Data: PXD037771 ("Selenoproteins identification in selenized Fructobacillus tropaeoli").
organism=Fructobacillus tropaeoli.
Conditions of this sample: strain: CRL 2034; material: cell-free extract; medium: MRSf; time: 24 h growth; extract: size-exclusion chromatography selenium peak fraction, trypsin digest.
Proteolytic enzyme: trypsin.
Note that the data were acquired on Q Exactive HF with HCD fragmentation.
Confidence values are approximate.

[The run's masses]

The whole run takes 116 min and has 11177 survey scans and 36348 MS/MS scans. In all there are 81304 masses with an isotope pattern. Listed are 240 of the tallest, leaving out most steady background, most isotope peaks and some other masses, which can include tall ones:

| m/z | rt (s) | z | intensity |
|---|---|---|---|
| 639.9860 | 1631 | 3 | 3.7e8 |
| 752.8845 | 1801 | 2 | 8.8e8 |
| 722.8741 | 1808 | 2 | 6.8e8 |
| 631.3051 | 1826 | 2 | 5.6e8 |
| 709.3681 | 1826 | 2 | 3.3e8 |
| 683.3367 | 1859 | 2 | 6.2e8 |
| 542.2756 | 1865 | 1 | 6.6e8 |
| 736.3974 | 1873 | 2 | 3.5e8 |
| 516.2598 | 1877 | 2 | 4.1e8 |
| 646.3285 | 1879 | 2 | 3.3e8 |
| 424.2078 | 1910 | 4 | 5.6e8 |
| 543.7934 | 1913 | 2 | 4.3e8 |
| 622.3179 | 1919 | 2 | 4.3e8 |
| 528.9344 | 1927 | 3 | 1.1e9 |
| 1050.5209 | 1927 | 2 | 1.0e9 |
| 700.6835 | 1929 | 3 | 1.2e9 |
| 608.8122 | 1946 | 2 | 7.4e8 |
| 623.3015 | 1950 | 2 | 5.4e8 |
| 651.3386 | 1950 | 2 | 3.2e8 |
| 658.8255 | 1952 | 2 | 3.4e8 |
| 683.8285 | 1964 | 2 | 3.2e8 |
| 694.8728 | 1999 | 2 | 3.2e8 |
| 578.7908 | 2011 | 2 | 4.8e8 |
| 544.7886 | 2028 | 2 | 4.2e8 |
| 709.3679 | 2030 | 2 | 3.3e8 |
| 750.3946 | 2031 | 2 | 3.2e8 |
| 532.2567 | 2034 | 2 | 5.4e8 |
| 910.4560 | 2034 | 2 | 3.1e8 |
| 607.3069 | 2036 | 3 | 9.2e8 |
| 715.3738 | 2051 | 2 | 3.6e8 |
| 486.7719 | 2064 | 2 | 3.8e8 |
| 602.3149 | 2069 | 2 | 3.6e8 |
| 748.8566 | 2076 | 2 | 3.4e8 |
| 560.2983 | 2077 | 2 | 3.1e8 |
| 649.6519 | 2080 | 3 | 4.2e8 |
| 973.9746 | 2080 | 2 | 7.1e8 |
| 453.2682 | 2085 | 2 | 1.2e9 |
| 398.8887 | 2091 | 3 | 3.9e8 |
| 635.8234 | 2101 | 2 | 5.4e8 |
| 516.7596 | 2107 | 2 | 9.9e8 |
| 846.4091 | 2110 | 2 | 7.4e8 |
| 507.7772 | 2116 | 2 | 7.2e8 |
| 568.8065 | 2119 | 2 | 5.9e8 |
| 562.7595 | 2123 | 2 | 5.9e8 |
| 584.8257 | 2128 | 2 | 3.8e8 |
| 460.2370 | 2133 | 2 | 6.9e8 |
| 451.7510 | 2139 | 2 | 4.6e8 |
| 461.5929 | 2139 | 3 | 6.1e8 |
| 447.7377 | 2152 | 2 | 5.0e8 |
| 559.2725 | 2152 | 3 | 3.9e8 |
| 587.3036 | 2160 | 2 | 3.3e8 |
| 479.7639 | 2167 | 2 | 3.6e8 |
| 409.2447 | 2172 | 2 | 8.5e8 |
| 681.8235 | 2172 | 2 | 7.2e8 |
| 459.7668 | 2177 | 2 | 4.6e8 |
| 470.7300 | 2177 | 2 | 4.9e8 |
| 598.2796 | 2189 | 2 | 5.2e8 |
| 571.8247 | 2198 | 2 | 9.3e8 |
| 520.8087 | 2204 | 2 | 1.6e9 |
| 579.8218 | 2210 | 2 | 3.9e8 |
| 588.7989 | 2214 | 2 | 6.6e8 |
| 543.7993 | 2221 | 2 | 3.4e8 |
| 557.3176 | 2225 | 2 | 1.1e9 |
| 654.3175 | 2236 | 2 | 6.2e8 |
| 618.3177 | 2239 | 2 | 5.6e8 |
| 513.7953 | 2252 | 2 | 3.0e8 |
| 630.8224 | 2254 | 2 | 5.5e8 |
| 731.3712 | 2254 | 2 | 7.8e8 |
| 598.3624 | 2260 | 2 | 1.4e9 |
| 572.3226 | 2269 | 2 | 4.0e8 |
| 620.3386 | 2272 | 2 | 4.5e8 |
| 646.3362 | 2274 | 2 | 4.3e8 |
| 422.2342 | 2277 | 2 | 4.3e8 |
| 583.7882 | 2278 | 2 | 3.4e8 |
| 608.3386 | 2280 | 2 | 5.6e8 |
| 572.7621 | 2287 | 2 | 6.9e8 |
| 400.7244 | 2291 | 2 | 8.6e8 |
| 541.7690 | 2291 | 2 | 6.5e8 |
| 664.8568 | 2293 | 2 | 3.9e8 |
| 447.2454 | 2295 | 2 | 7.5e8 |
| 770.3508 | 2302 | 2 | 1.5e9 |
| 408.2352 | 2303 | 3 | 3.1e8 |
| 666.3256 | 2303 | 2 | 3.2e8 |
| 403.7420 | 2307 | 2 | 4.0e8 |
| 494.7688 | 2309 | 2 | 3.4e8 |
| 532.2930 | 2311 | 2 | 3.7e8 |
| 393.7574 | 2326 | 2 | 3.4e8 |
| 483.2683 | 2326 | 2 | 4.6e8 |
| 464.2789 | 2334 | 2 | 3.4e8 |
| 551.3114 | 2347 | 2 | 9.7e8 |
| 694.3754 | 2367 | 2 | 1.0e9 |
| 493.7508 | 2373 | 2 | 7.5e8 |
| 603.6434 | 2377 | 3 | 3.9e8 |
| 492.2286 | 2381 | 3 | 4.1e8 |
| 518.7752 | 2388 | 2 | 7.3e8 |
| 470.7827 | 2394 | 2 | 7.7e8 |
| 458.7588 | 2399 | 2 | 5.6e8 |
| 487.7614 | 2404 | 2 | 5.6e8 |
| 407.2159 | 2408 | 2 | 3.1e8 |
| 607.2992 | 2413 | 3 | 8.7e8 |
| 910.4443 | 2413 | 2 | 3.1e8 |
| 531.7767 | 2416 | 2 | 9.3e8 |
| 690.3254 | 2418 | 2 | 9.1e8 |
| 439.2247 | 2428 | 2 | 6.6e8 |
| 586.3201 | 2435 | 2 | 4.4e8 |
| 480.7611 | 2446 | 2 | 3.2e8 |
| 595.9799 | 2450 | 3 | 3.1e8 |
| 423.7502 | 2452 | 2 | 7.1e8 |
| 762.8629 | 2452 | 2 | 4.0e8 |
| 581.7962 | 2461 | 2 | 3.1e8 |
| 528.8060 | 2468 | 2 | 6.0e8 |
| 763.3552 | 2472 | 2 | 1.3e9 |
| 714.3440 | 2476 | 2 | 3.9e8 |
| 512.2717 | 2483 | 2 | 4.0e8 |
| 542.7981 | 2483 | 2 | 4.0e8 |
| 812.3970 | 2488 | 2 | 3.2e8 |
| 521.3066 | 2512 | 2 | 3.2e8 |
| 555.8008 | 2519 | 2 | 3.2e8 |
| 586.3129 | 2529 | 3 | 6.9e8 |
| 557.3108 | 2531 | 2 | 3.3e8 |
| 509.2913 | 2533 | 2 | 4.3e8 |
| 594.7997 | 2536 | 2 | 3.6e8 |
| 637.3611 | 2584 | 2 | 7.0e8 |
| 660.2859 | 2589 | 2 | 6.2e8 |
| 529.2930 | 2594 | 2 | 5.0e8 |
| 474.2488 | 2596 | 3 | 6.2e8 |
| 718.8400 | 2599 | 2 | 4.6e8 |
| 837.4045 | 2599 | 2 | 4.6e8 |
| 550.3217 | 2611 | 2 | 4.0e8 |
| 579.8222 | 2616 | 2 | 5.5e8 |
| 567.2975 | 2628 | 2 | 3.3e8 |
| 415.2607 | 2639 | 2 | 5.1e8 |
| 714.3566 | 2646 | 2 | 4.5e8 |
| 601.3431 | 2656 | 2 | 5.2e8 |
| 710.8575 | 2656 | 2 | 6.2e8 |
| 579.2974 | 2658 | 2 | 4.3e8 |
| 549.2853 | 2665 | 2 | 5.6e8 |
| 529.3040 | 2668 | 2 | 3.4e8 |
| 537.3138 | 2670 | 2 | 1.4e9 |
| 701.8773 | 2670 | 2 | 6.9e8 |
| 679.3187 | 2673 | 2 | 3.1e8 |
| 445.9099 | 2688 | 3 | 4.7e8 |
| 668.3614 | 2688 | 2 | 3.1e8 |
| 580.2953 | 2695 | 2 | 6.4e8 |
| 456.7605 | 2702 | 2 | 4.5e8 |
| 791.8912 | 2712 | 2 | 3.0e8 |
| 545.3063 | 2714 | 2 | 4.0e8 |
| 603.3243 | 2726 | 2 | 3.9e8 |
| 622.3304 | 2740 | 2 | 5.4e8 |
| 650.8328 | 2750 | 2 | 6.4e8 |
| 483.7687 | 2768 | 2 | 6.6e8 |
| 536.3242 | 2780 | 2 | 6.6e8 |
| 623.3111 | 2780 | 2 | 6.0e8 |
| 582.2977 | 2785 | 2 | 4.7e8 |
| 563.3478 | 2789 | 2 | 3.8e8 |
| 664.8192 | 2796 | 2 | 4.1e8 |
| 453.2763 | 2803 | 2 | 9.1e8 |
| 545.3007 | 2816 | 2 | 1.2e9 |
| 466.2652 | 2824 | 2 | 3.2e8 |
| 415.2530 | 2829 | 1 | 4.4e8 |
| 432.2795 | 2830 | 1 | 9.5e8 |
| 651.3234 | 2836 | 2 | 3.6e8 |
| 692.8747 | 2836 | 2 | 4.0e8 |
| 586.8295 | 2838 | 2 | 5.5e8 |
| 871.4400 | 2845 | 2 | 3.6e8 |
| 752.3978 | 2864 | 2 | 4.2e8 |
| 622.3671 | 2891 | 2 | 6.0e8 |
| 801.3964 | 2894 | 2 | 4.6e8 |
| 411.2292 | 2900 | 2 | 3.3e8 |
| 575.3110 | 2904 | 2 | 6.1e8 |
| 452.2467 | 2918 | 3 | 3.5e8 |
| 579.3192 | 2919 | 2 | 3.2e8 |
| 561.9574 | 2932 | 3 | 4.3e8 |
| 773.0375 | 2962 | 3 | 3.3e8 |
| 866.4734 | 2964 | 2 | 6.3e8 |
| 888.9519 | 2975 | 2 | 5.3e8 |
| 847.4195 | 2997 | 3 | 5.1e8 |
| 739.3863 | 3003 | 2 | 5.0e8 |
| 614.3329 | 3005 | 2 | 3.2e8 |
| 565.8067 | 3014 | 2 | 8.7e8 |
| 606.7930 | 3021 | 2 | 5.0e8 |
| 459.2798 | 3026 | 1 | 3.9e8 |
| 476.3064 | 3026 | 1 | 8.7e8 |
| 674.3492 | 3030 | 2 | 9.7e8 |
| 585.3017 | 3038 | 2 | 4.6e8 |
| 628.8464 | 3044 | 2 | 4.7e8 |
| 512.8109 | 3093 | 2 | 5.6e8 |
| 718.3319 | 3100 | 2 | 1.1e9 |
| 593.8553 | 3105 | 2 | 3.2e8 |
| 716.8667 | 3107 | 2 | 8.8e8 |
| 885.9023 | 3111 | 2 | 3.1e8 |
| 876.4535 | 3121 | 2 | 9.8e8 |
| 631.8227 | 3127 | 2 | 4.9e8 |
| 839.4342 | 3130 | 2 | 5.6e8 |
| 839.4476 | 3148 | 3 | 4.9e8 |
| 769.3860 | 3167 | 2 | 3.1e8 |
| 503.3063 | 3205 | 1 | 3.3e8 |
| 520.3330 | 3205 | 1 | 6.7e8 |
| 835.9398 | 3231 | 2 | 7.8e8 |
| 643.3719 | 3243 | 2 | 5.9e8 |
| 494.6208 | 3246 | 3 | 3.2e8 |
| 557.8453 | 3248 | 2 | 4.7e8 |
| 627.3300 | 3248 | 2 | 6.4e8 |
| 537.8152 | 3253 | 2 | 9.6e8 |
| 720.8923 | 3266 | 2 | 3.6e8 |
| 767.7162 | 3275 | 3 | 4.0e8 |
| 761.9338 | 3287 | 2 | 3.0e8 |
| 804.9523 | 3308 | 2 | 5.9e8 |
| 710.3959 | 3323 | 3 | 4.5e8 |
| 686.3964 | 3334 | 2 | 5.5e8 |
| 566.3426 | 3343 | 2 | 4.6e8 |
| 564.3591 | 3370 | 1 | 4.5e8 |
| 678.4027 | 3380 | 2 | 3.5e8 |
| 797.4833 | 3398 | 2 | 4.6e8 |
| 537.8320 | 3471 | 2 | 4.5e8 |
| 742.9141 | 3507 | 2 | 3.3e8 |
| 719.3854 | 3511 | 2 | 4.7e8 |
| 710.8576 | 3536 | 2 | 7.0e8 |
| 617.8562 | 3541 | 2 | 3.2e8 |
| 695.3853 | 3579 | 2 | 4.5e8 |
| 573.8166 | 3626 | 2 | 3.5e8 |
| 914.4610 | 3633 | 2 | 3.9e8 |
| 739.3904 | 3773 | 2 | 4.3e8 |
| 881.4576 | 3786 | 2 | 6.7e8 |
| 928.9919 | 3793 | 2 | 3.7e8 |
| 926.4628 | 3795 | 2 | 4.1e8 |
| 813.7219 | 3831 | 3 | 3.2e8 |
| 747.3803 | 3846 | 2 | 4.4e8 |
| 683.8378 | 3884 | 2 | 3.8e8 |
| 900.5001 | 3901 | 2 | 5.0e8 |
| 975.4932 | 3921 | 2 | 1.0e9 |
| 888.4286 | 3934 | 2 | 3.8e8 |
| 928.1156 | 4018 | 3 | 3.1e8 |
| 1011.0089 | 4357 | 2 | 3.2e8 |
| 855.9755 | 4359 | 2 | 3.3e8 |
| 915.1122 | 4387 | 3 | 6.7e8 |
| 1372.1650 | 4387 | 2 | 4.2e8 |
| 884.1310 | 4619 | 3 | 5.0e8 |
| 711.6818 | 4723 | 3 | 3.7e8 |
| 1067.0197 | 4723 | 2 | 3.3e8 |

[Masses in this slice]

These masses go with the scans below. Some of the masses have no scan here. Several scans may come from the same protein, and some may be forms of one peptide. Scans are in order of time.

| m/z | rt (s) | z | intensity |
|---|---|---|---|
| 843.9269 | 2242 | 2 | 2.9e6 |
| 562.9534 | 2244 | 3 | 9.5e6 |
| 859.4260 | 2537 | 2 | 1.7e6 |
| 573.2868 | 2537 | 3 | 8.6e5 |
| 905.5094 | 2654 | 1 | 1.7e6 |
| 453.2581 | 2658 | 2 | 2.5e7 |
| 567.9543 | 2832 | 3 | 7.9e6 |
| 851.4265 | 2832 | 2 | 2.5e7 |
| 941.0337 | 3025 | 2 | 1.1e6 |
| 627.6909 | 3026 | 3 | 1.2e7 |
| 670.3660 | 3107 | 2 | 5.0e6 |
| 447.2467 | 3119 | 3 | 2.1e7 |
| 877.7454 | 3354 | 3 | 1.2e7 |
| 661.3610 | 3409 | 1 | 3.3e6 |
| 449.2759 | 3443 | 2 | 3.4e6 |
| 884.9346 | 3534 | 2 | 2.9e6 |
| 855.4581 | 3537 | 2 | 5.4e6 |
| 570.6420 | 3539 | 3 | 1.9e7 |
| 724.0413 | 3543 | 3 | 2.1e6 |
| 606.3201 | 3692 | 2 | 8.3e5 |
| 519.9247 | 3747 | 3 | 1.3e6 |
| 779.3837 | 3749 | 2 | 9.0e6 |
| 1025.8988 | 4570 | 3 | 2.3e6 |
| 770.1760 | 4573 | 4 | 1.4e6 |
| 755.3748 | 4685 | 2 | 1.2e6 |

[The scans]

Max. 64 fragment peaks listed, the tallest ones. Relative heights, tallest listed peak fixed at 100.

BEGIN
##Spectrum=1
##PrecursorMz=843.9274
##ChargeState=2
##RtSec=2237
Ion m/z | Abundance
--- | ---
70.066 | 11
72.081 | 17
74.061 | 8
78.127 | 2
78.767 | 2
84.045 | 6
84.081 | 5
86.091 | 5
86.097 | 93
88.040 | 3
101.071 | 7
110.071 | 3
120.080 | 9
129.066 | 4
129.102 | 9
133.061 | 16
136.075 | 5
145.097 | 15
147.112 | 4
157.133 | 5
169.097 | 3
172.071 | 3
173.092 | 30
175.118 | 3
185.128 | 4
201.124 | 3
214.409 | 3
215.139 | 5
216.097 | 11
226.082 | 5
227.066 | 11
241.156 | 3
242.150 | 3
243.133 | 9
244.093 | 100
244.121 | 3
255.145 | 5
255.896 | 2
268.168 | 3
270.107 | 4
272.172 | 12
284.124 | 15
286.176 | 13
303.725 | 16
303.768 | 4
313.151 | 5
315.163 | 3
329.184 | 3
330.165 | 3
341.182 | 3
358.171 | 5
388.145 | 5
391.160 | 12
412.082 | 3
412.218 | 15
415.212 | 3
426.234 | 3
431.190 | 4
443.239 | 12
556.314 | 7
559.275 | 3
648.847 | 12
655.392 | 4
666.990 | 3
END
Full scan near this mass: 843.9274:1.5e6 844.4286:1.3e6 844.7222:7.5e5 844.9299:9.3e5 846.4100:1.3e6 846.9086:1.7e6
Assignment: DQFPADKTEVIGNPR
ID confidence: very strong, 99%
From: UDP-N-acetylglucosamine--N-acetylmuramyl-(pentapeptide) pyrophosphoryl-undecaprenol N-acetylglucosamine transferase (murG, A0A3F3H6F6)
Assigned peaks: 70.066 imm P; 72.081 imm V; 74.061 imm T; 84.045 imm E-H2O; 84.081 imm K-NH3; 86.097 imm L/I; 88.040 a1; 101.071 imm Q; 120.080 imm F; 169.097 internal PA; 172.071 internal GN; 175.118 y1; 216.097 a2; 226.082 b2-H2O; 227.066 b2-NH3; 244.093 b2; 255.145 y2-NH3; 272.172 y2; 284.124 internal PAD; 330.165 internal TEV; 391.160 b3; 412.218 internal PADK; 431.190 internal FPAD; 443.239 y4; 556.314 y5; 648.847 y12^2+; 655.392 y6

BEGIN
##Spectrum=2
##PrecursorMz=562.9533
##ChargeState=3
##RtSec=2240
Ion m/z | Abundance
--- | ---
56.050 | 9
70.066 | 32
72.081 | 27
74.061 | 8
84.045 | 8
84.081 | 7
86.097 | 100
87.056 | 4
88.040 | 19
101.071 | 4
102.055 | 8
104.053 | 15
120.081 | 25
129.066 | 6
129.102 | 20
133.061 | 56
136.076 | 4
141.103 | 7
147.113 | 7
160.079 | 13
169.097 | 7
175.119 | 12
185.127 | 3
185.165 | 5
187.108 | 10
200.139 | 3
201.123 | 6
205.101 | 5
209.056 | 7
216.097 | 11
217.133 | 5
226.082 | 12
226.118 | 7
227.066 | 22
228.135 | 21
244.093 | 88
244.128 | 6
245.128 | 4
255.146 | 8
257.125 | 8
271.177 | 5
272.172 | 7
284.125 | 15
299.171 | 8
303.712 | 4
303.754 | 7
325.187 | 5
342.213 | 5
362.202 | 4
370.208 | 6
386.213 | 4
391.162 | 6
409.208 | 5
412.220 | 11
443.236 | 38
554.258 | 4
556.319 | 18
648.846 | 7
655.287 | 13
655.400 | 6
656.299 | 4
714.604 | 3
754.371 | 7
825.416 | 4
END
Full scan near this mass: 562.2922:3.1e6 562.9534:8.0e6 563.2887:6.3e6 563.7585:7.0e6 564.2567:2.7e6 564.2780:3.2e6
The same neutral mass as scan 1, in a different charge state and at about the same time. Recurring here: that scan's b2, b3, y1, y2, y4, y5 and y12^2+.
Assignment: DQFPADKTEVIGNPR
ID confidence: very strong, 99%
From: UDP-N-acetylglucosamine--N-acetylmuramyl-(pentapeptide) pyrophosphoryl-undecaprenol N-acetylglucosamine transferase (murG, A0A3F3H6F6)
Assigned peaks: 70.066 imm P; 72.081 imm V; 74.061 imm T; 84.045 imm E-H2O; 84.081 imm K-NH3; 86.097 imm L/I; 87.056 imm N; 88.040 a1; 101.071 imm Q; 102.055 imm E; 120.081 imm F; 141.103 internal PA-CO; 169.097 internal PA; 175.119 y1; 216.097 a2; 217.133 internal FP-CO; 226.082 b2-H2O; 227.066 b2-NH3; 244.093 b2; 244.128 internal DK; 245.128 internal FP; 255.146 y2-NH3; 272.172 y2; 284.125 internal PAD; 386.213 y3; 391.162 b3; 412.220 internal PADK; 443.236 y4; 556.319 y5; 648.846 y12^2+

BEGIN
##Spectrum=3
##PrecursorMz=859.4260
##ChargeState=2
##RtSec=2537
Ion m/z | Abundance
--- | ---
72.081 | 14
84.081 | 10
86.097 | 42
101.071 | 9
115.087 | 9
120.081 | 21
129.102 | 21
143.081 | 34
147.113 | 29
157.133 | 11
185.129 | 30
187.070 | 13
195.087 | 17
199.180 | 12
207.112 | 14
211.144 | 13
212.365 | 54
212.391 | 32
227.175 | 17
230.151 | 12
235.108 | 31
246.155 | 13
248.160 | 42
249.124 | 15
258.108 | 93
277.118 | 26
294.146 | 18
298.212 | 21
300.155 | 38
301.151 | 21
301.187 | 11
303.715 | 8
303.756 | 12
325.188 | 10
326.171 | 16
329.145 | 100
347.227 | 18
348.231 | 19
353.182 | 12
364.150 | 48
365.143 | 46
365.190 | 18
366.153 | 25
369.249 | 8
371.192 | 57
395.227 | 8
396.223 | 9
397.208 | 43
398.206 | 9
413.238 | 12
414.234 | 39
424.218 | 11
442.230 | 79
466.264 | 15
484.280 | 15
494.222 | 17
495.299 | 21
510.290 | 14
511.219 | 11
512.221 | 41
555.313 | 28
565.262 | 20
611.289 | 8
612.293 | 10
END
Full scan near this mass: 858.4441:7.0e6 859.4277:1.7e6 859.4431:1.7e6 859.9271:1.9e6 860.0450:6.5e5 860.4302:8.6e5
Assignment: AADALLLNDQQAEAM(+15.99)K
ID confidence: very strong, 99%
From: UDP-N-acetylglucosamine--N-acetylmuramyl-(pentapeptide) pyrophosphoryl-undecaprenol N-acetylglucosamine transferase (murG, A0A3F3H6F6)
Assigned peaks: 84.081 imm K-NH3; 86.097 imm L/I; 101.071 imm Q; 115.087 a2; 129.102 y1-H2O; 143.081 b2; 147.113 y1; 230.151 y2-CH4SO; 258.108 b3; 277.118 y2-NH3; 294.146 y2; 298.212 internal ALL; 300.155 internal DAL; 301.151 a4; 301.187 y3-CH4SO; 329.145 b4; 371.192 internal ADAL; 413.238 internal DALL; 414.234 a5; 424.218 b5-H2O; 442.230 b5; 494.222 y4; 555.313 b6; 565.262 y5

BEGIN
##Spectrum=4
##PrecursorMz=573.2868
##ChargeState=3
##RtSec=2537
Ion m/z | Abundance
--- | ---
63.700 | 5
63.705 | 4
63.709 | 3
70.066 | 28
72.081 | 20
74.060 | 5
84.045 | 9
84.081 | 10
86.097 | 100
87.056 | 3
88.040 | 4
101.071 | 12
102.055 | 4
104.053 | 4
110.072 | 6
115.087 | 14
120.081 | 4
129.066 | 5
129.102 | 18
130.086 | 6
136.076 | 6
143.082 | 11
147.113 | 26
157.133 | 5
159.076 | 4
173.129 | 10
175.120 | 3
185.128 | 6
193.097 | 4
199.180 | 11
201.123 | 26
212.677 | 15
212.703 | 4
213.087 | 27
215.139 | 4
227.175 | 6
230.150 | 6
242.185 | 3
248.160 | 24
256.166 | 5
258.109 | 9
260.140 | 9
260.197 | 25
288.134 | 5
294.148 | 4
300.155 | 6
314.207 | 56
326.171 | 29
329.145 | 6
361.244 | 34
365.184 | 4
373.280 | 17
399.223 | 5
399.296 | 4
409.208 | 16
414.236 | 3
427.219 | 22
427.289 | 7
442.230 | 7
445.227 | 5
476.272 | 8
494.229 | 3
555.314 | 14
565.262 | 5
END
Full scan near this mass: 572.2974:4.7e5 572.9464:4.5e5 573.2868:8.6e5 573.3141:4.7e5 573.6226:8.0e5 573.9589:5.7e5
Same neutral mass as scan 3, in a different charge state and at about the same time. Recurring here: that scan's b3, b4, b5, b6, y1, y2, y4 and y5.
Assignment: AADALLLNDQQAEAM(+15.99)K
ID confidence: very strong, 99%
From: UDP-N-acetylglucosamine--N-acetylmuramyl-(pentapeptide) pyrophosphoryl-undecaprenol N-acetylglucosamine transferase (murG, A0A3F3H6F6)
Assigned peaks: 74.060 y1^2+; 84.045 imm E-H2O; 84.081 imm K-NH3; 86.097 imm L/I; 87.056 imm N; 88.040 imm D; 101.071 imm Q; 102.055 imm E; 104.053 imm M; 115.087 a2; 129.102 y1-H2O; 130.086 y1-NH3; 143.082 b2; 147.113 y1; 230.150 y2-CH4SO; 258.109 b3; 294.148 y2; 300.155 internal DAL; 329.145 b4; 365.184 y3; 414.236 a5; 442.230 b5; 494.229 y4; 555.314 b6; 565.262 y5

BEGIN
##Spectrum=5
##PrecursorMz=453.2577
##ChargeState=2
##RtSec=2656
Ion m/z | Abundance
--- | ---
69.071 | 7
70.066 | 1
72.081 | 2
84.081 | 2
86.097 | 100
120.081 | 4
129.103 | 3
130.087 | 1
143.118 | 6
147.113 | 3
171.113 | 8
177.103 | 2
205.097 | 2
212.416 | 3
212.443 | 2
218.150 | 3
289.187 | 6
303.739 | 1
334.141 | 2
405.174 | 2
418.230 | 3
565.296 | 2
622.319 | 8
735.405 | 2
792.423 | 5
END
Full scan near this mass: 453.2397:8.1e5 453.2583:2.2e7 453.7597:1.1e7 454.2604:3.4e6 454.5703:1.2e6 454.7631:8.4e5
Assignment: IGLGFEAAK
ID confidence: very strong, 99%
From: UDP-N-acetylglucosamine--N-acetylmuramyl-(pentapeptide) pyrophosphoryl-undecaprenol N-acetylglucosamine transferase (murG, A0A3F3H6F6)
Assigned peaks: 84.081 imm K-NH3; 86.097 imm L/I; 120.081 imm F; 129.103 y1-H2O; 130.087 y1-NH3; 143.118 a2; 147.113 y1; 171.113 b2; 177.103 internal GF-CO; 205.097 internal GF; 218.150 y2; 289.187 y3; 334.141 internal GFE; 405.174 internal GFEA; 418.230 y4; 565.296 y5; 622.319 y6; 735.405 y7; 792.423 y8

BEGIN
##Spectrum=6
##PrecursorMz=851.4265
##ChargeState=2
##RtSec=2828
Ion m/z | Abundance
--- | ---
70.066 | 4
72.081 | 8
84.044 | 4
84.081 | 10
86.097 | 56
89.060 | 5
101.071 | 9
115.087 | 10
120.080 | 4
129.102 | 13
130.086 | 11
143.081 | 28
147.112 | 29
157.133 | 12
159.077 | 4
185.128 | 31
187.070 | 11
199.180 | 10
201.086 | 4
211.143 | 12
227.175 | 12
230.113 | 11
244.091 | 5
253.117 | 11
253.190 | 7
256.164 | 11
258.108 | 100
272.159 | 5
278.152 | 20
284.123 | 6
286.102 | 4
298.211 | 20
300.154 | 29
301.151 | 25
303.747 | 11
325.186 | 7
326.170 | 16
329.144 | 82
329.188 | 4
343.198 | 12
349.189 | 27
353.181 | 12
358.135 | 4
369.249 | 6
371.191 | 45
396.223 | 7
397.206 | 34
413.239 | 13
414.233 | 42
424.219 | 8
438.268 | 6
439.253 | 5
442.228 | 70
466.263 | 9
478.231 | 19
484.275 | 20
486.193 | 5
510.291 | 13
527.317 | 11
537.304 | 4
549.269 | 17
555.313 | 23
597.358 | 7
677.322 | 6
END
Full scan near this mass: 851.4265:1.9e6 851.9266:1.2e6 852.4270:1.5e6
Compared with scan 3, this peptide measures about 16.00 Da lighter. Shared peaks include scan 3's b2, b3, b4, b5, b6 and y1. Moved by the same mass: scan 3's y2 to 278.152, y4 to 478.231, y5 to 549.269.
Assignment: AADALLLNDQQAEAMK
ID confidence: very strong, 99%
From: UDP-N-acetylglucosamine--N-acetylmuramyl-(pentapeptide) pyrophosphoryl-undecaprenol N-acetylglucosamine transferase (murG, A0A3F3H6F6)
Assigned peaks: 84.044 imm E-H2O; 84.081 imm K-NH3; 86.097 imm L/I; 101.071 imm Q; 115.087 a2; 129.102 y1-H2O; 130.086 y1-NH3; 143.081 b2; 147.112 y1; 157.133 internal AL-CO; 159.077 internal AD-CO; 185.128 internal AL; 187.070 internal AD; 199.180 internal LL-CO; 201.086 internal AE; 227.175 internal LL; 230.113 a3; 244.091 internal DQ; 258.108 b3; 278.152 y2; 298.211 internal ALL; 300.154 internal DAL; 301.151 a4; 329.144 b4; 349.189 y3; 358.135 internal NDQ; 371.191 internal ADAL; 413.239 internal DALL; 414.233 a5; 424.219 b5-H2O; 442.228 b5; 478.231 y4; 486.193 internal NDQQ; 527.317 a6; 537.304 b6-H2O; 549.269 y5; 555.313 b6; 677.322 y6

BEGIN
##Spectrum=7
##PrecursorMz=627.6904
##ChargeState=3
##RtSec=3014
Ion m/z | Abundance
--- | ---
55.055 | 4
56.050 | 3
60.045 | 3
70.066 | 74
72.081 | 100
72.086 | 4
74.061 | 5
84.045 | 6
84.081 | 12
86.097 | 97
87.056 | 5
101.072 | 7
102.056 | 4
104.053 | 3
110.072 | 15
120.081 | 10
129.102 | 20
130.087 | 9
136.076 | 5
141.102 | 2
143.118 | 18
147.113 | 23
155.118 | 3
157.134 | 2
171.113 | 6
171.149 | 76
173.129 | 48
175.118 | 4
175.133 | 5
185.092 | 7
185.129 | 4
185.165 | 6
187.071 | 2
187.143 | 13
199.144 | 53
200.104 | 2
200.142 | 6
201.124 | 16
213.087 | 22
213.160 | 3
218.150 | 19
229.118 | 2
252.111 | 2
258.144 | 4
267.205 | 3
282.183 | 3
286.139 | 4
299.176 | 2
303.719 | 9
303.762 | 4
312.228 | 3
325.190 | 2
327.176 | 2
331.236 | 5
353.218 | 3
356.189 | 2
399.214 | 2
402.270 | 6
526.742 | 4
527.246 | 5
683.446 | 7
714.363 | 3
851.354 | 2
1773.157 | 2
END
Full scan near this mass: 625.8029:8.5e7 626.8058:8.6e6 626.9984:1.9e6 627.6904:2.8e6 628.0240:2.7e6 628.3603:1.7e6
Assignment: VVLSGGGTGGHIYPALALAK
ID confidence: strong, 90%
From: UDP-N-acetylglucosamine--N-acetylmuramyl-(pentapeptide) pyrophosphoryl-undecaprenol N-acetylglucosamine transferase (murG, A0A3F3H6F6)
Assigned peaks: 60.045 imm S; 70.066 imm P; 72.081 imm V; 74.061 y1^2+; 84.081 imm K-NH3; 86.097 imm L/I; 110.072 imm H; 129.102 y1-H2O; 130.087 y1-NH3; 136.076 imm Y; 147.113 y1; 157.134 internal AL-CO; 171.149 a2; 185.129 internal AL; 185.165 internal VL-CO; 199.144 b2; 201.124 y2-NH3; 213.160 internal VL; 218.150 y2; 252.111 internal GGH; 258.144 internal LSG; 282.183 internal PAL; 312.228 b3; 331.236 y3; 353.218 internal PALA; 402.270 y4; 683.446 y7

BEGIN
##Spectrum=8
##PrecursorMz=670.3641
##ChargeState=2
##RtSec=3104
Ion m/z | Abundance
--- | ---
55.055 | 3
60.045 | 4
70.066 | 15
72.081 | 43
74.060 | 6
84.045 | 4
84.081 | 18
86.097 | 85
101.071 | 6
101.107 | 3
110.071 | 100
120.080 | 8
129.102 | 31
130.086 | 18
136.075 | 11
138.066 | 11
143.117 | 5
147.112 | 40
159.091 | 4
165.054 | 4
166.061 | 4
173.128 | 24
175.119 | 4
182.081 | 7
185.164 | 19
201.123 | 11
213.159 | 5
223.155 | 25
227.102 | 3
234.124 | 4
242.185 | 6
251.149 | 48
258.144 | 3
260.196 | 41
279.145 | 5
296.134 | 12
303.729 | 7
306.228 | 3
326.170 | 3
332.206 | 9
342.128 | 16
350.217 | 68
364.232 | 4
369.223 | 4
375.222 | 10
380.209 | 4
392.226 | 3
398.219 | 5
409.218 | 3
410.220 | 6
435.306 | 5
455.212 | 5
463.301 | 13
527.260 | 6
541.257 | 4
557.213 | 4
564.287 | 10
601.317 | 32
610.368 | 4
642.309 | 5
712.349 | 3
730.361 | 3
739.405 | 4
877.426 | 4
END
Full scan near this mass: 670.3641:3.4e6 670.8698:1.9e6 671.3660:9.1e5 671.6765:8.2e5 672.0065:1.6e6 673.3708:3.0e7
Assignment: VLHLFEPEDLK
ID confidence: very strong, 99%
From: PTS_EIIC_2 domain (Does not regulate perfringolysin expression) (PfoR) (R53137_KAKDMLNK_01047, A0ABM9MWU8)
Assigned peaks: 70.066 imm P; 72.081 imm V; 84.045 imm E-H2O; 84.081 imm K-NH3; 86.097 imm L/I; 101.107 imm K; 110.071 imm H; 120.080 imm F; 129.102 y1-H2O; 130.086 y1-NH3; 147.112 y1; 185.164 a2; 213.159 b2; 223.155 internal LH-CO; 227.102 internal EP; 242.185 y2-H2O; 251.149 internal LH; 260.196 y2; 332.206 b3-H2O; 342.128 internal PED; 350.217 b3; 364.232 internal LHL; 375.222 y3; 398.219 internal HLF; 435.306 a4; 455.212 internal PEDL; 463.301 b4; 527.260 internal HLFE; 564.287 y9^2+; 601.317 y5; 610.368 b5; 712.349 y6-H2O; 730.361 y6; 739.405 b6; 877.426 y7

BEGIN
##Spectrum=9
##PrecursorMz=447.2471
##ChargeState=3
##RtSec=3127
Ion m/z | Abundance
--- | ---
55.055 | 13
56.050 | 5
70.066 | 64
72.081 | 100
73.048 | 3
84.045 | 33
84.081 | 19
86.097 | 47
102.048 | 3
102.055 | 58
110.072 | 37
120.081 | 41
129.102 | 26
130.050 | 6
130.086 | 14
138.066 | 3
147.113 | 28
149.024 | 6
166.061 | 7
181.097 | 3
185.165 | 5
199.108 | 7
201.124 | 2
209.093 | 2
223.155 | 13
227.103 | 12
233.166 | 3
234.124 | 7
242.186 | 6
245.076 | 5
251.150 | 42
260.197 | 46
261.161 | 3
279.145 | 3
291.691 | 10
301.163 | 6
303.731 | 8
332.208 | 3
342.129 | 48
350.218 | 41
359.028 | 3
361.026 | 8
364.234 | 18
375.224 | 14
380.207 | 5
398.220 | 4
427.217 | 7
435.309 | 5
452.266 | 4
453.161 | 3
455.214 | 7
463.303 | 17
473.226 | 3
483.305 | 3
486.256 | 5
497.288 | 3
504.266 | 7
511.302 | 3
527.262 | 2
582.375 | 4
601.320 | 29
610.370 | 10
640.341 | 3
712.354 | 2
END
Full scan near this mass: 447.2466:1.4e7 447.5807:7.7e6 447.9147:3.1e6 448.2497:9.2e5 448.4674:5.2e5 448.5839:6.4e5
The same neutral mass as scan 8, at another charge and at about the same time. The peaks in common include that scan's b3, b4, b5, y1, y2, y3 and y5.
Assignment: VLHLFEPEDLK
ID confidence: very strong, 99%
From: PTS_EIIC_2 domain (Does not regulate perfringolysin expression) (PfoR) (R53137_KAKDMLNK_01047, A0ABM9MWU8)
Assigned peaks: 70.066 imm P; 72.081 imm V; 84.045 imm E-H2O; 84.081 imm K-NH3; 86.097 imm L/I; 102.055 imm E; 110.072 imm H; 120.081 imm F; 129.102 y1-H2O; 130.086 y1-NH3; 147.113 y1; 185.165 a2; 199.108 internal EP-CO; 209.093 internal EP-H2O; 223.155 internal LH-CO; 227.103 internal EP; 233.166 internal LF-CO; 242.186 y2-H2O; 245.076 internal ED; 251.150 internal LH; 260.197 y2; 261.161 internal LF; 301.163 y5^2+; 332.208 b3-H2O; 342.129 internal PED; 350.218 b3; 364.234 internal LHL; 375.224 y3; 398.220 internal HLF; 435.309 a4; 455.214 internal PEDL; 463.303 b4; 486.256 y4-H2O; 504.266 y4; 511.302 internal LHLF; 527.262 internal HLFE; 582.375 a5; 601.320 y5; 610.370 b5; 712.354 y6-H2O

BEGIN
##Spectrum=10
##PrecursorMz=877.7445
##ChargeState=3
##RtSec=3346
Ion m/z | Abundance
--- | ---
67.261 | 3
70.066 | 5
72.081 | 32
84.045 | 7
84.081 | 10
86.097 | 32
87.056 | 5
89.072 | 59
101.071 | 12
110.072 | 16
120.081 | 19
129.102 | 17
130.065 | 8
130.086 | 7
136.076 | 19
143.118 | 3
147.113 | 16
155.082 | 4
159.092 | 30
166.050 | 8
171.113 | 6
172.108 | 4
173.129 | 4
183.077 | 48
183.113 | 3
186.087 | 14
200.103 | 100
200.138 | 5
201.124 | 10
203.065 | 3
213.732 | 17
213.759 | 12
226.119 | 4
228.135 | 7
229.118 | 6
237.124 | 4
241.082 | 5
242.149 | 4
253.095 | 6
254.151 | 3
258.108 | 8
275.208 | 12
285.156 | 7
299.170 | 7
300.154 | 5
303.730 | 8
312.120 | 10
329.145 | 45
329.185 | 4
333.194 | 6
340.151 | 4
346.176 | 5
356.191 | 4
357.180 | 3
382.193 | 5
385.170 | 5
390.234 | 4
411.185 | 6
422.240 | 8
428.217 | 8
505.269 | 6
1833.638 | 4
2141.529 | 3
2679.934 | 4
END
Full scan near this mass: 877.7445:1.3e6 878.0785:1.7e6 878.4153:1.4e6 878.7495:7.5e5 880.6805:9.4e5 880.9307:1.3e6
Assignment: AQEVANLQSDFSWTSYGLEDDKK
ID confidence: strong, 90%
From: UDP-N-acetylglucosamine--N-acetylmuramyl-(pentapeptide) pyrophosphoryl-undecaprenol N-acetylglucosamine transferase (murG, A0A3F3H6F6)
Assigned peaks: 72.081 imm V; 84.045 imm E-H2O; 84.081 imm K-NH3; 86.097 imm L/I; 87.056 imm N; 101.071 imm Q; 120.081 imm F; 129.102 y1-H2O; 130.086 y1-NH3; 136.076 imm Y; 143.118 internal VA-CO; 147.113 y1; 159.092 imm W; 171.113 internal VA; 172.108 a2; 183.077 b2-NH3; 186.087 internal AN; 200.103 b2; 200.138 internal NL-CO; 201.124 internal EV-CO; 203.065 internal SD; 228.135 internal NL; 229.118 internal EV; 242.149 internal LQ; 258.108 internal QE; 275.208 y2; 285.156 internal VAN; 299.170 internal ANL; 300.154 internal EVA; 312.120 b3-NH3; 329.145 b3; 329.185 internal LQS; 356.191 internal NLQ; 357.180 internal QEV; 390.234 y3; 411.185 b4-NH3; 428.217 b4

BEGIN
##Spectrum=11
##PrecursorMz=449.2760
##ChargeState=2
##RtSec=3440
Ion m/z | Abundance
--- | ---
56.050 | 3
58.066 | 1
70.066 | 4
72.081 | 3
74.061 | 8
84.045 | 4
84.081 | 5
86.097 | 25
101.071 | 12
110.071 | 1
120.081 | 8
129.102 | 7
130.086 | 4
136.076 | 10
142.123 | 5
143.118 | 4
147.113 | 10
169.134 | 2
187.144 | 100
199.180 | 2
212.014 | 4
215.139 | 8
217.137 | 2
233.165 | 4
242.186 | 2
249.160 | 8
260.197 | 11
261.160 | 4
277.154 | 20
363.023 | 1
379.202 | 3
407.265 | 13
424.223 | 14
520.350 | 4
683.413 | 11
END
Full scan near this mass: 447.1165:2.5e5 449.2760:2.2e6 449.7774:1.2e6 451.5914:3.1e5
Assignment: TIYLFLK
ID confidence: very strong, 99%
From: UDP-N-acetylglucosamine--N-acetylmuramyl-(pentapeptide) pyrophosphoryl-undecaprenol N-acetylglucosamine transferase (murG, A0A3F3H6F6)
Assigned peaks: 74.061 a1; 84.081 imm K-NH3; 86.097 imm L/I; 120.081 imm F; 129.102 y1-H2O; 130.086 y1-NH3; 136.076 imm Y; 147.113 y1; 187.144 a2; 215.139 b2; 233.165 internal LF-CO; 242.186 y2-H2O; 249.160 internal IY-CO; 260.197 y2; 261.160 internal LF; 277.154 internal IY; 407.265 y3; 424.223 internal YLF; 520.350 y4; 683.413 y5

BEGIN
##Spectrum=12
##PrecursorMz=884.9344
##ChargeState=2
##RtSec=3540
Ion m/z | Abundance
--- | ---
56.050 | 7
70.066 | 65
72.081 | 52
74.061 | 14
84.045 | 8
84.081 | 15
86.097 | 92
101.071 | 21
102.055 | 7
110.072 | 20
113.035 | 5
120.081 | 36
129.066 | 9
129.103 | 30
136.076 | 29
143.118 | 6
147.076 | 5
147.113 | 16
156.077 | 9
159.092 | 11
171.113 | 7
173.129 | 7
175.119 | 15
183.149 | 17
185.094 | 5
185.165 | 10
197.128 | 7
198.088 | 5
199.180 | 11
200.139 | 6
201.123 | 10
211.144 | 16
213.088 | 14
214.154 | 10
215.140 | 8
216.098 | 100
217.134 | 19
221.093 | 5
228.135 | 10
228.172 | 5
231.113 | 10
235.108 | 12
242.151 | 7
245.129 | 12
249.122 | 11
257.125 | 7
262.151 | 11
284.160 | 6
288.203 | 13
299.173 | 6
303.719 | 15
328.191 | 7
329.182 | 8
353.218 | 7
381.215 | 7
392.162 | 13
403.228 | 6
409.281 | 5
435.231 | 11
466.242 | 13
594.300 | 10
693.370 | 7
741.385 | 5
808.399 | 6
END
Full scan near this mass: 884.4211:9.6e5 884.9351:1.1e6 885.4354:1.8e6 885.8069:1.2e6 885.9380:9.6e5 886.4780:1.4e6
Assignment: TNLPFM(+15.99)QLDVQGFSR
ID confidence: very strong, 99%
From: UDP-N-acetylglucosamine--N-acetylmuramyl-(pentapeptide) pyrophosphoryl-undecaprenol N-acetylglucosamine transferase (murG, A0A3F3H6F6)
Assigned peaks: 70.066 imm P; 72.081 imm V; 74.061 a1; 84.045 imm Q-NH3; 86.097 imm L/I; 101.071 imm Q; 120.081 imm F; 175.119 y1; 183.149 internal LP-CO; 198.088 b2-H2O; 200.139 internal NL-CO; 211.144 internal LP; 214.154 internal QL-CO; 216.098 b2; 217.134 internal PF-CO; 228.135 internal NL; 235.108 internal FS; 242.151 internal QL; 245.129 internal PF; 262.151 y2; 329.182 b3; 392.162 internal PFM(+15.99); 466.242 y4; 594.300 y5; 693.370 y6; 808.399 y7

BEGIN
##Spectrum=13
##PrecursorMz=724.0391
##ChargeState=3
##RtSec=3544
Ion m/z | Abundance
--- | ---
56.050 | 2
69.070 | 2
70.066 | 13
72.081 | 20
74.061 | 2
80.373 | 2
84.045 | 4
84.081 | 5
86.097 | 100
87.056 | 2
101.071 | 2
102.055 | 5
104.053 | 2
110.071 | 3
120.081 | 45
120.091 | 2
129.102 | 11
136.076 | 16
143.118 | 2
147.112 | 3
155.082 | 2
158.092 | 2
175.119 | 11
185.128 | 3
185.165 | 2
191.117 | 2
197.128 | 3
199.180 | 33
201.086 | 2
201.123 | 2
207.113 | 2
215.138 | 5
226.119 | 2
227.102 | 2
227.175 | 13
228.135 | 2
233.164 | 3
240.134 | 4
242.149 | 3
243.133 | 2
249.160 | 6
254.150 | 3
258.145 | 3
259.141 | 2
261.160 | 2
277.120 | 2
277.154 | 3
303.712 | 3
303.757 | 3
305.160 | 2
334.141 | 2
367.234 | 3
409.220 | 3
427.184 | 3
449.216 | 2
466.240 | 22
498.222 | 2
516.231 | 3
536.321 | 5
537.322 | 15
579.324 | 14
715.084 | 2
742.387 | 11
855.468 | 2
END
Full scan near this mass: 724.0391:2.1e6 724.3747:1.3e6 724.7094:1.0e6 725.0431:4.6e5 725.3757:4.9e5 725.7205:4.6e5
Assignment: IIEEKEPEAEFLYIGSFR
ID confidence: strong, 90%
From: UDP-N-acetylglucosamine--N-acetylmuramyl-(pentapeptide) pyrophosphoryl-undecaprenol N-acetylglucosamine transferase (murG, A0A3F3H6F6)
Assigned peaks: 70.066 imm P; 84.045 imm E-H2O; 84.081 imm K-NH3; 86.097 imm L/I; 102.055 imm E; 120.081 imm F; 136.076 imm Y; 158.092 y1-NH3; 175.119 y1; 199.180 a2; 201.086 internal EA; 215.138 internal IE-CO; 227.102 internal EP; 227.175 b2; 233.164 internal FL-CO; 240.134 internal EK-H2O; 243.133 internal IE; 249.160 internal LY-CO; 258.145 internal EK; 261.160 internal FL; 277.120 internal EF; 277.154 internal LY; 305.160 y2-NH3; 409.220 y3; 427.184 internal EPEA; 449.216 y4-NH3; 466.240 y4; 516.231 internal EEKE; 579.324 y5; 855.468 y7

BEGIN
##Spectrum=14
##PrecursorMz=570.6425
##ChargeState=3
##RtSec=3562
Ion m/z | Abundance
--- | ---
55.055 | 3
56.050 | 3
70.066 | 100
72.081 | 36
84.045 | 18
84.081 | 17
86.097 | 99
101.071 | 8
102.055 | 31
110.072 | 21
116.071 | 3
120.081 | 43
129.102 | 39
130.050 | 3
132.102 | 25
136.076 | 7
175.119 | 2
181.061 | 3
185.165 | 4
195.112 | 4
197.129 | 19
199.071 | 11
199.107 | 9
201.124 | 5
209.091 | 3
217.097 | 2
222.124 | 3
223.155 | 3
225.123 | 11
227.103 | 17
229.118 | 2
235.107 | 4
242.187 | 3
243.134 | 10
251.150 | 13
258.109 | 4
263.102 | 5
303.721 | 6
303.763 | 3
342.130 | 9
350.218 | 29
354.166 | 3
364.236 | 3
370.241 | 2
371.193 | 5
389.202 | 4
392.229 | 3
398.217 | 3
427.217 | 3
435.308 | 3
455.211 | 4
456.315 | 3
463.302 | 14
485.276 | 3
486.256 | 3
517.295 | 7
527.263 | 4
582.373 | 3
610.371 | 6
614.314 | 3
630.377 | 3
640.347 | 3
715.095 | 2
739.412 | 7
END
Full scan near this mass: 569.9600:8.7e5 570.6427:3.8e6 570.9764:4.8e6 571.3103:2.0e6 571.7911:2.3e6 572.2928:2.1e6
Relative to scan 9, this peptide measures about 370.19 Da heavier. Shared peaks include that scan's b3, b4 and b5. Shifted by that mass, divided by the ion's charge: that scan's y1 to 517.295 (y4 here), y2 to 630.377 (y5 here), y5^2+ to 486.256 (y8^2+ here).
Assignment: VLHLFEPEDLKQEL
ID confidence: very strong, 99%
From: PTS_EIIC_2 domain (Does not regulate perfringolysin expression) (PfoR) (R53137_KAKDMLNK_01047, A0ABM9MWU8)
Assigned peaks: 70.066 imm P; 72.081 imm V; 84.045 imm E-H2O; 84.081 imm K-NH3; 86.097 imm L/I; 101.071 imm Q; 102.055 imm E; 110.072 imm H; 120.081 imm F; 132.102 y1; 185.165 a2; 199.107 internal EP-CO; 201.124 internal DL-CO; 209.091 internal EP-H2O; 223.155 internal LH-CO; 227.103 internal EP; 229.118 internal DL; 242.187 internal LK; 243.134 y2-H2O; 251.150 internal LH; 258.109 internal QE; 342.130 internal PED; 350.218 b3; 364.236 internal LHL; 371.193 y3-H2O; 389.202 y3; 398.217 internal HLF; 435.308 a4; 455.211 internal PEDL; 463.302 b4; 486.256 y8^2+; 517.295 y4; 527.263 internal HLFE; 582.373 a5; 610.371 b5; 630.377 y5; 739.412 b6

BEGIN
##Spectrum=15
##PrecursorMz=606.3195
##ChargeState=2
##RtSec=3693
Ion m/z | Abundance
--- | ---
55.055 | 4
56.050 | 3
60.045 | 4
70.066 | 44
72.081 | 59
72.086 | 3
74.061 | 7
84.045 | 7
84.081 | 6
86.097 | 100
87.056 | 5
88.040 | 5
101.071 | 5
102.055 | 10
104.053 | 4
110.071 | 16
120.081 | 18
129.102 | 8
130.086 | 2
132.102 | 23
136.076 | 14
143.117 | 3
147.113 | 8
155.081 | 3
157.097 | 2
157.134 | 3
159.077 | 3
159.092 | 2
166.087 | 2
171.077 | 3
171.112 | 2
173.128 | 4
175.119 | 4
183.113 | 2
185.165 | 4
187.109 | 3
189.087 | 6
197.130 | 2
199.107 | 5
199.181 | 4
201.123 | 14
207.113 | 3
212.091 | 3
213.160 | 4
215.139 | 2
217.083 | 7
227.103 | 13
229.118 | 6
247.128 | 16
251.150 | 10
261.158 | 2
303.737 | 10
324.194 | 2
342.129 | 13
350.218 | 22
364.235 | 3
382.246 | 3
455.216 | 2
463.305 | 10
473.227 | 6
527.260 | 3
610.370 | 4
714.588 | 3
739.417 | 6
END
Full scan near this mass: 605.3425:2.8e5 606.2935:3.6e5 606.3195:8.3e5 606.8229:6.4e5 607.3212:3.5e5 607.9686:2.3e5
Against scan 8, this peptide measures about 128.09 Da lighter. Recurring here: that scan's b2, b3, b4, b5 and b6. Shifted by that mass: scan 8's y2 to 132.102 (y1 here), y3 to 247.128 (y2 here), y5 to 473.227 (y4 here).
Assignment: VLHLFEPEDL
ID confidence: very strong, 99%
From: PTS_EIIC_2 domain (Does not regulate perfringolysin expression) (PfoR) (R53137_KAKDMLNK_01047, A0ABM9MWU8)
Assigned peaks: 70.066 imm P; 72.081 imm V; 84.045 imm E-H2O; 86.097 imm L/I; 88.040 imm D; 102.055 imm E; 110.071 imm H; 120.081 imm F; 132.102 y1; 185.165 a2; 199.107 internal EP-CO; 213.160 b2; 227.103 internal EP; 229.118 y2-H2O; 247.128 y2; 251.150 internal LH; 261.158 internal LF; 342.129 internal PED; 350.218 b3; 364.235 internal LHL; 455.216 y4-H2O; 463.305 b4; 473.227 y4; 527.260 internal HLFE; 610.370 b5; 739.417 b6

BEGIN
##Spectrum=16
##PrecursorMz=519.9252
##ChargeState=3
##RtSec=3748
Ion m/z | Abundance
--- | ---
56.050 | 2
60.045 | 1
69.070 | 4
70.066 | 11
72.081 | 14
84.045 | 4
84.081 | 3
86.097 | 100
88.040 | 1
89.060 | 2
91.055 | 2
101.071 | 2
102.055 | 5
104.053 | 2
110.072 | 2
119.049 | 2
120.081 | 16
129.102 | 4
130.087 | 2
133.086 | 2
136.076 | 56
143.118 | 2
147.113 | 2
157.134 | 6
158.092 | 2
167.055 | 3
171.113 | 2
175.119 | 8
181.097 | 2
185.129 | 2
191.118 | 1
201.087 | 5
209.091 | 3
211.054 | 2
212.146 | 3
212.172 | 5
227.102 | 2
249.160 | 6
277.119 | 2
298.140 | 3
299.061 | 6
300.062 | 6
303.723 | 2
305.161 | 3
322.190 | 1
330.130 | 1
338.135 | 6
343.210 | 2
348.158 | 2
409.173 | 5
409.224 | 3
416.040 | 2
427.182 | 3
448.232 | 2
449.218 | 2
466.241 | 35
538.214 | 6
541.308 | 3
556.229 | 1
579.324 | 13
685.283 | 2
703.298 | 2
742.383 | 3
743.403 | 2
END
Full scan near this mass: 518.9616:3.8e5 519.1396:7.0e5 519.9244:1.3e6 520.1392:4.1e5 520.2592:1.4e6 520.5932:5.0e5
Against scan 13, the neutral mass is about 612.34 Da lighter. Recurring here: scan 13's y1, y3, y4 and y5.
Assignment: EPEAEFLYIGSFR
ID confidence: very strong, 99%
From: UDP-N-acetylglucosamine--N-acetylmuramyl-(pentapeptide) pyrophosphoryl-undecaprenol N-acetylglucosamine transferase (murG, A0A3F3H6F6)
Assigned peaks: 60.045 imm S; 70.066 imm P; 84.045 imm E-H2O; 86.097 imm L/I; 102.055 a1; 120.081 imm F; 136.076 imm Y; 143.118 internal IG-CO; 158.092 y1-NH3; 171.113 internal IG; 175.119 y1; 201.087 internal EA; 209.091 b2-H2O; 227.102 b2; 277.119 internal EF; 298.140 internal PEA; 305.161 y2-NH3; 322.190 y2; 330.130 internal EAE; 338.135 b3-H2O; 348.158 internal AEF; 409.173 b4-H2O; 409.224 y3; 427.182 b4; 448.232 y4-H2O; 449.218 y4-NH3; 466.241 y4; 538.214 b5-H2O; 556.229 b5; 579.324 y5; 685.283 b6-H2O; 703.298 b6; 742.383 y6

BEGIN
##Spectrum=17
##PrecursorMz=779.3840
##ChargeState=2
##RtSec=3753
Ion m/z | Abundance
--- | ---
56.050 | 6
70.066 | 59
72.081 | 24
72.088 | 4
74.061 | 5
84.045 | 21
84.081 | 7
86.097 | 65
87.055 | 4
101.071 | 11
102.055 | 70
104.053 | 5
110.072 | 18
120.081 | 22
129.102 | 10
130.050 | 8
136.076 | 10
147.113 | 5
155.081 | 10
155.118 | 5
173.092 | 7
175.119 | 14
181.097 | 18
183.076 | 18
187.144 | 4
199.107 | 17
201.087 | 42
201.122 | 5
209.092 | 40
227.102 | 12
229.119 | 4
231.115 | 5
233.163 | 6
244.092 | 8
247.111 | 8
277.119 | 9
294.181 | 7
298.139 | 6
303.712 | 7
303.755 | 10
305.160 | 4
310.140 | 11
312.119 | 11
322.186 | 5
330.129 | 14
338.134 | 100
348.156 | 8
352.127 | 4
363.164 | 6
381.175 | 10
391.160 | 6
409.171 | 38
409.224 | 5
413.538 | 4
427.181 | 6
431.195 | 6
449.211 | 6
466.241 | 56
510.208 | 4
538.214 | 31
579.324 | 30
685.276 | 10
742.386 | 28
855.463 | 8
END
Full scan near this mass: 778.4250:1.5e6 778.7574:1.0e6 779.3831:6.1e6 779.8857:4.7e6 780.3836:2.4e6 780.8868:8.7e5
Same neutral mass as scan 16, in a different charge state and at about the same time. Recurring here: that scan's b2, b4, y1, y2, y4, y5 and y6.
Assignment: EPEAEFLYIGSFR
ID confidence: very strong, 99%
From: UDP-N-acetylglucosamine--N-acetylmuramyl-(pentapeptide) pyrophosphoryl-undecaprenol N-acetylglucosamine transferase (murG, A0A3F3H6F6)
Assigned peaks: 70.066 imm P; 84.045 imm E-H2O; 86.097 imm L/I; 102.055 a1; 120.081 imm F; 136.076 imm Y; 173.092 internal EA-CO; 175.119 y1; 183.076 internal EA-H2O; 199.107 a2; 201.087 internal EA; 209.092 b2-H2O; 227.102 b2; 277.119 internal EF; 298.139 internal PEA; 305.160 y2-NH3; 312.119 internal EAE-H2O; 322.186 y2; 330.129 internal EAE; 338.134 b3-H2O; 348.156 internal AEF; 409.171 b4-H2O; 427.181 b4; 449.211 y4-NH3; 466.241 y4; 538.214 b5-H2O; 579.324 y5; 685.276 b6-H2O; 742.386 y6; 855.463 y7

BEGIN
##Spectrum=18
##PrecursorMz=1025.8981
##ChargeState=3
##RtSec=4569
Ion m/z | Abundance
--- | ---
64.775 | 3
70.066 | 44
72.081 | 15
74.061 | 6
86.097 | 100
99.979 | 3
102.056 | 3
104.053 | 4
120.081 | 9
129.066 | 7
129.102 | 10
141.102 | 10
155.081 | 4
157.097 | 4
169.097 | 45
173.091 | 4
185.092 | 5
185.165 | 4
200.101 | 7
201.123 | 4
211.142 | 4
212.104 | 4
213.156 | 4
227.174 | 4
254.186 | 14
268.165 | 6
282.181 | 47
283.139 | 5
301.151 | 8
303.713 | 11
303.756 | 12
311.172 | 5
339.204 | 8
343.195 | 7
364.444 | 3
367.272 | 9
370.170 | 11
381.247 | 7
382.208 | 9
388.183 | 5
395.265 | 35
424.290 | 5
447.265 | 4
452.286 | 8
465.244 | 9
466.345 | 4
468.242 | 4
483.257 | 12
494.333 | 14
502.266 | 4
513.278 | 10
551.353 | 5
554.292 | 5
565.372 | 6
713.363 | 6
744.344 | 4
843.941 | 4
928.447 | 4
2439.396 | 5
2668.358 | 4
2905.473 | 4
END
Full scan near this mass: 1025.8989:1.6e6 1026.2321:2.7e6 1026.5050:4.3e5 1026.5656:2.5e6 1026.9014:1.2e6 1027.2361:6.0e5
Assignment: AGATSIAELTALGLPAILVPSPFVTGDHQTK
ID confidence: weak, 60%
From: UDP-N-acetylglucosamine--N-acetylmuramyl-(pentapeptide) pyrophosphoryl-undecaprenol N-acetylglucosamine transferase (murG, A0A3F3H6F6), if the peptide is right
Assigned peaks: 70.066 imm P; 72.081 imm V; 74.061 y1^2+; 86.097 imm L/I; 102.056 imm E; 120.081 imm F; 129.066 b2; 129.102 y1-H2O; 200.101 b3; 268.165 internal GLP; 282.181 internal LPA; 283.139 b4-H2O; 301.151 b4; 339.204 internal GLPA; 343.195 internal TALG; 370.170 b5-H2O; 381.247 internal LGLP; 388.183 b5; 395.265 internal LPAI; 483.257 b6-H2O; 494.333 internal PAILV; 502.266 internal PFVTG; 513.278 y4; 554.292 b7-H2O

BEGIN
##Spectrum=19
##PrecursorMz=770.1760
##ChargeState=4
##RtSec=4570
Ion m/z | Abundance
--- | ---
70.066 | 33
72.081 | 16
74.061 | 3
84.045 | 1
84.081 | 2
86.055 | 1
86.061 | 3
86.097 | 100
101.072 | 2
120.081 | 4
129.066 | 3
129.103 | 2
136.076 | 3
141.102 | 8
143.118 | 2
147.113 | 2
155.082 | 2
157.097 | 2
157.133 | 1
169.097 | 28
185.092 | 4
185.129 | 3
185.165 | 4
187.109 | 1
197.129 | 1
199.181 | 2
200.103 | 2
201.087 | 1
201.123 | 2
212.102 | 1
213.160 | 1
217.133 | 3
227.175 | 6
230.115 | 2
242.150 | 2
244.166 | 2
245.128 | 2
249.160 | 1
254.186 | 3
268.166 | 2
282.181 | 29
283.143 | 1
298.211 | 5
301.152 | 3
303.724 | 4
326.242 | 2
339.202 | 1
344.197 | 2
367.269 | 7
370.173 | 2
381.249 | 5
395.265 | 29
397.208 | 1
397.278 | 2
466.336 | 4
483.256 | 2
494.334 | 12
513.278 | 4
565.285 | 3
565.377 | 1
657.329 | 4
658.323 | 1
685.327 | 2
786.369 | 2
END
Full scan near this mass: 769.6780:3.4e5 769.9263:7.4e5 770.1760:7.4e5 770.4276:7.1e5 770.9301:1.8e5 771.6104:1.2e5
Assignment: AGATSIAELTALGLPAILVPSPFVTGDHQTK with an M+2 precursor
ID confidence: strong, 90%
From: UDP-N-acetylglucosamine--N-acetylmuramyl-(pentapeptide) pyrophosphoryl-undecaprenol N-acetylglucosamine transferase (murG, A0A3F3H6F6)
Assigned peaks: 70.066 imm P; 72.081 imm V; 74.061 y1^2+; 84.045 imm E-H2O; 84.081 imm K-NH3; 86.097 imm L/I; 101.072 a2; 120.081 imm F; 129.066 b2; 129.103 y1-H2O; 141.102 internal PA-CO; 147.113 y1; 157.097 internal PS-CO; 157.133 internal IA-CO; 169.097 internal PA; 185.092 internal PS; 185.129 internal IA; 185.165 internal LV-CO; 197.129 internal VP; 199.181 internal IL-CO; 200.103 b3; 201.087 internal AE; 201.123 internal SI; 212.102 internal QT-H2O; 213.160 internal LV; 217.133 internal PF-CO; 227.175 internal IL; 230.115 internal QT; 242.150 internal ALG; 245.128 internal PF; 268.166 internal GLP; 282.181 internal LPA; 283.143 b4-H2O; 298.211 internal AIL; 301.152 b4; 326.242 internal ILV; 339.202 internal GLPA; 344.197 internal PFV; 370.173 b5-H2O; 381.249 internal LGLP; 395.265 internal LPAI; 397.278 internal AILV; 483.256 b6-H2O; 494.334 internal PAILV; 513.278 y4; 565.285 y10^2+; 657.329 y12^2+; 685.327 y6; 786.369 y7

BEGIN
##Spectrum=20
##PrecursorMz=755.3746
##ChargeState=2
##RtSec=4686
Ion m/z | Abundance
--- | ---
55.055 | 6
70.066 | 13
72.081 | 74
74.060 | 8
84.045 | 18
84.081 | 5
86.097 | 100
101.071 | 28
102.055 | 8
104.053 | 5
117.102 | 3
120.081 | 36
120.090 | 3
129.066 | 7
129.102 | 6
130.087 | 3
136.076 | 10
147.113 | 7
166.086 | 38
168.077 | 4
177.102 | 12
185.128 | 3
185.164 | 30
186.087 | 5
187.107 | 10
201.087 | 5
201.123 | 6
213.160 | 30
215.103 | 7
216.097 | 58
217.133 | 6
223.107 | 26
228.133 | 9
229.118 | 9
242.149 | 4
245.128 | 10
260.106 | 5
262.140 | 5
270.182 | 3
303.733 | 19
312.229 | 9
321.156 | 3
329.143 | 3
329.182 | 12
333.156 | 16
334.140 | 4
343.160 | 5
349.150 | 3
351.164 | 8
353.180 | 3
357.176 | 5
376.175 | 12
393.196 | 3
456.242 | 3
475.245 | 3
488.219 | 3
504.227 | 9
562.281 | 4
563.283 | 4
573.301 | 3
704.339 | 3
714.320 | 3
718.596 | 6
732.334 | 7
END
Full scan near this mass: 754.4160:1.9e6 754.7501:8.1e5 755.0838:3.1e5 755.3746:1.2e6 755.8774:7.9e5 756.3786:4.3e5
Assignment: TNLPFMQLDVQGF
ID confidence: very strong, 99%
From: UDP-N-acetylglucosamine--N-acetylmuramyl-(pentapeptide) pyrophosphoryl-undecaprenol N-acetylglucosamine transferase (murG, A0A3F3H6F6)
Assigned peaks: 70.066 imm P; 72.081 imm V; 74.060 a1; 84.045 imm Q-NH3; 86.097 imm L/I; 101.071 imm Q; 104.053 imm M; 120.081 imm F; 166.086 y1; 186.087 internal QG; 187.107 internal DV-CO; 201.123 internal LD-CO; 215.103 internal DV; 216.097 b2; 217.133 internal PF-CO; 223.107 y2; 228.133 internal NL; 229.118 internal LD; 242.149 internal QL; 245.128 internal PF; 260.106 internal MQ; 329.182 b3; 333.156 y3-H2O; 334.140 y3-NH3; 343.160 internal DVQ; 351.164 y3; 357.176 internal QLD; 456.242 internal QLDV; 488.219 internal MQLD; 504.227 internal PFMQ; 573.301 b5; 704.339 b6; 732.334 internal PFMQLD

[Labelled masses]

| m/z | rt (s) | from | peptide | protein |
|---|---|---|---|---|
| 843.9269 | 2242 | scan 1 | DQFPADKTEVIGNPR | murG |
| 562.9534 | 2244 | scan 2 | DQFPADKTEVIGNPR | murG |
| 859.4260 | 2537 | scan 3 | AADALLLNDQQAEAM(+15.99)K | murG |
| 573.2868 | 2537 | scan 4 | AADALLLNDQQAEAM(+15.99)K | murG |
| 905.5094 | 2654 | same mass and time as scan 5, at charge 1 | IGLGFEAAK | murG |
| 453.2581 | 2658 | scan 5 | IGLGFEAAK | murG |
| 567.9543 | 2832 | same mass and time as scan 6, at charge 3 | AADALLLNDQQAEAMK | murG |
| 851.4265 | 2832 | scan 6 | AADALLLNDQQAEAMK | murG |
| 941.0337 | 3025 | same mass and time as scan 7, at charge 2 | VVLSGGGTGGHIYPALALAK | murG |
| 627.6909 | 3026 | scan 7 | VVLSGGGTGGHIYPALALAK | murG |
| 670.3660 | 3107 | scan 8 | VLHLFEPEDLK | PTS_EIIC_2 domain (Does not regulate perfringolysin expression) (PfoR) (A0ABM9MWU8) |
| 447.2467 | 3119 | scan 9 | VLHLFEPEDLK | PTS_EIIC_2 domain (Does not regulate perfringolysin expression) (PfoR) (A0ABM9MWU8) |
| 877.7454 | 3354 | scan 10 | AQEVANLQSDFSWTSYGLEDDKK | murG |
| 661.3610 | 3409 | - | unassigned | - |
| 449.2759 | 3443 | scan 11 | TIYLFLK | murG |
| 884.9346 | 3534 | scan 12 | TNLPFM(+15.99)QLDVQGFSR | murG |
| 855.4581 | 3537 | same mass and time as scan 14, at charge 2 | VLHLFEPEDLKQEL | PTS_EIIC_2 domain (Does not regulate perfringolysin expression) (PfoR) (A0ABM9MWU8) |
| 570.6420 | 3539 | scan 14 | VLHLFEPEDLKQEL | PTS_EIIC_2 domain (Does not regulate perfringolysin expression) (PfoR) (A0ABM9MWU8) |
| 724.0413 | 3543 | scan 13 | IIEEKEPEAEFLYIGSFR | murG |
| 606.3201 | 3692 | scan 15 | VLHLFEPEDL | PTS_EIIC_2 domain (Does not regulate perfringolysin expression) (PfoR) (A0ABM9MWU8) |
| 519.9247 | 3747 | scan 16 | EPEAEFLYIGSFR | murG |
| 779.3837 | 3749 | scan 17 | EPEAEFLYIGSFR | murG |
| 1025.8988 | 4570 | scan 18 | AGATSIAELTALGLPAILVPSPFVTGDHQTK (uncertain) | murG, if the peptide is right |
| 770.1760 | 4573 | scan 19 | AGATSIAELTALGLPAILVPSPFVTGDHQTK with an M+2 precursor | murG |
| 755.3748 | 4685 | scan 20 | TNLPFMQLDVQGF | murG |

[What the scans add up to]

- Scans 1, 2, 3, 4, 5, 6, 7, 10, 11, 12, 13, 16, 17, 19 and 20: 11 peptides of UDP-N-acetylglucosamine--N-acetylmuramyl-(pentapeptide) pyrophosphoryl-undecaprenol N-acetylglucosamine transferase (murG, A0A3F3H6F6). These scans cover residues 3-40, 50-64, 73-79, 141-187, 269-299 and 326-341 of its 366 residues. Scan 18 may belong here too.
- Scans 8, 9, 14 and 15: 3 peptides of PTS_EIIC_2 domain (Does not regulate perfringolysin expression) (PfoR) (R53137_KAKDMLNK_01047, A0ABM9MWU8). These scans cover residues 371-384 of its 384 residues.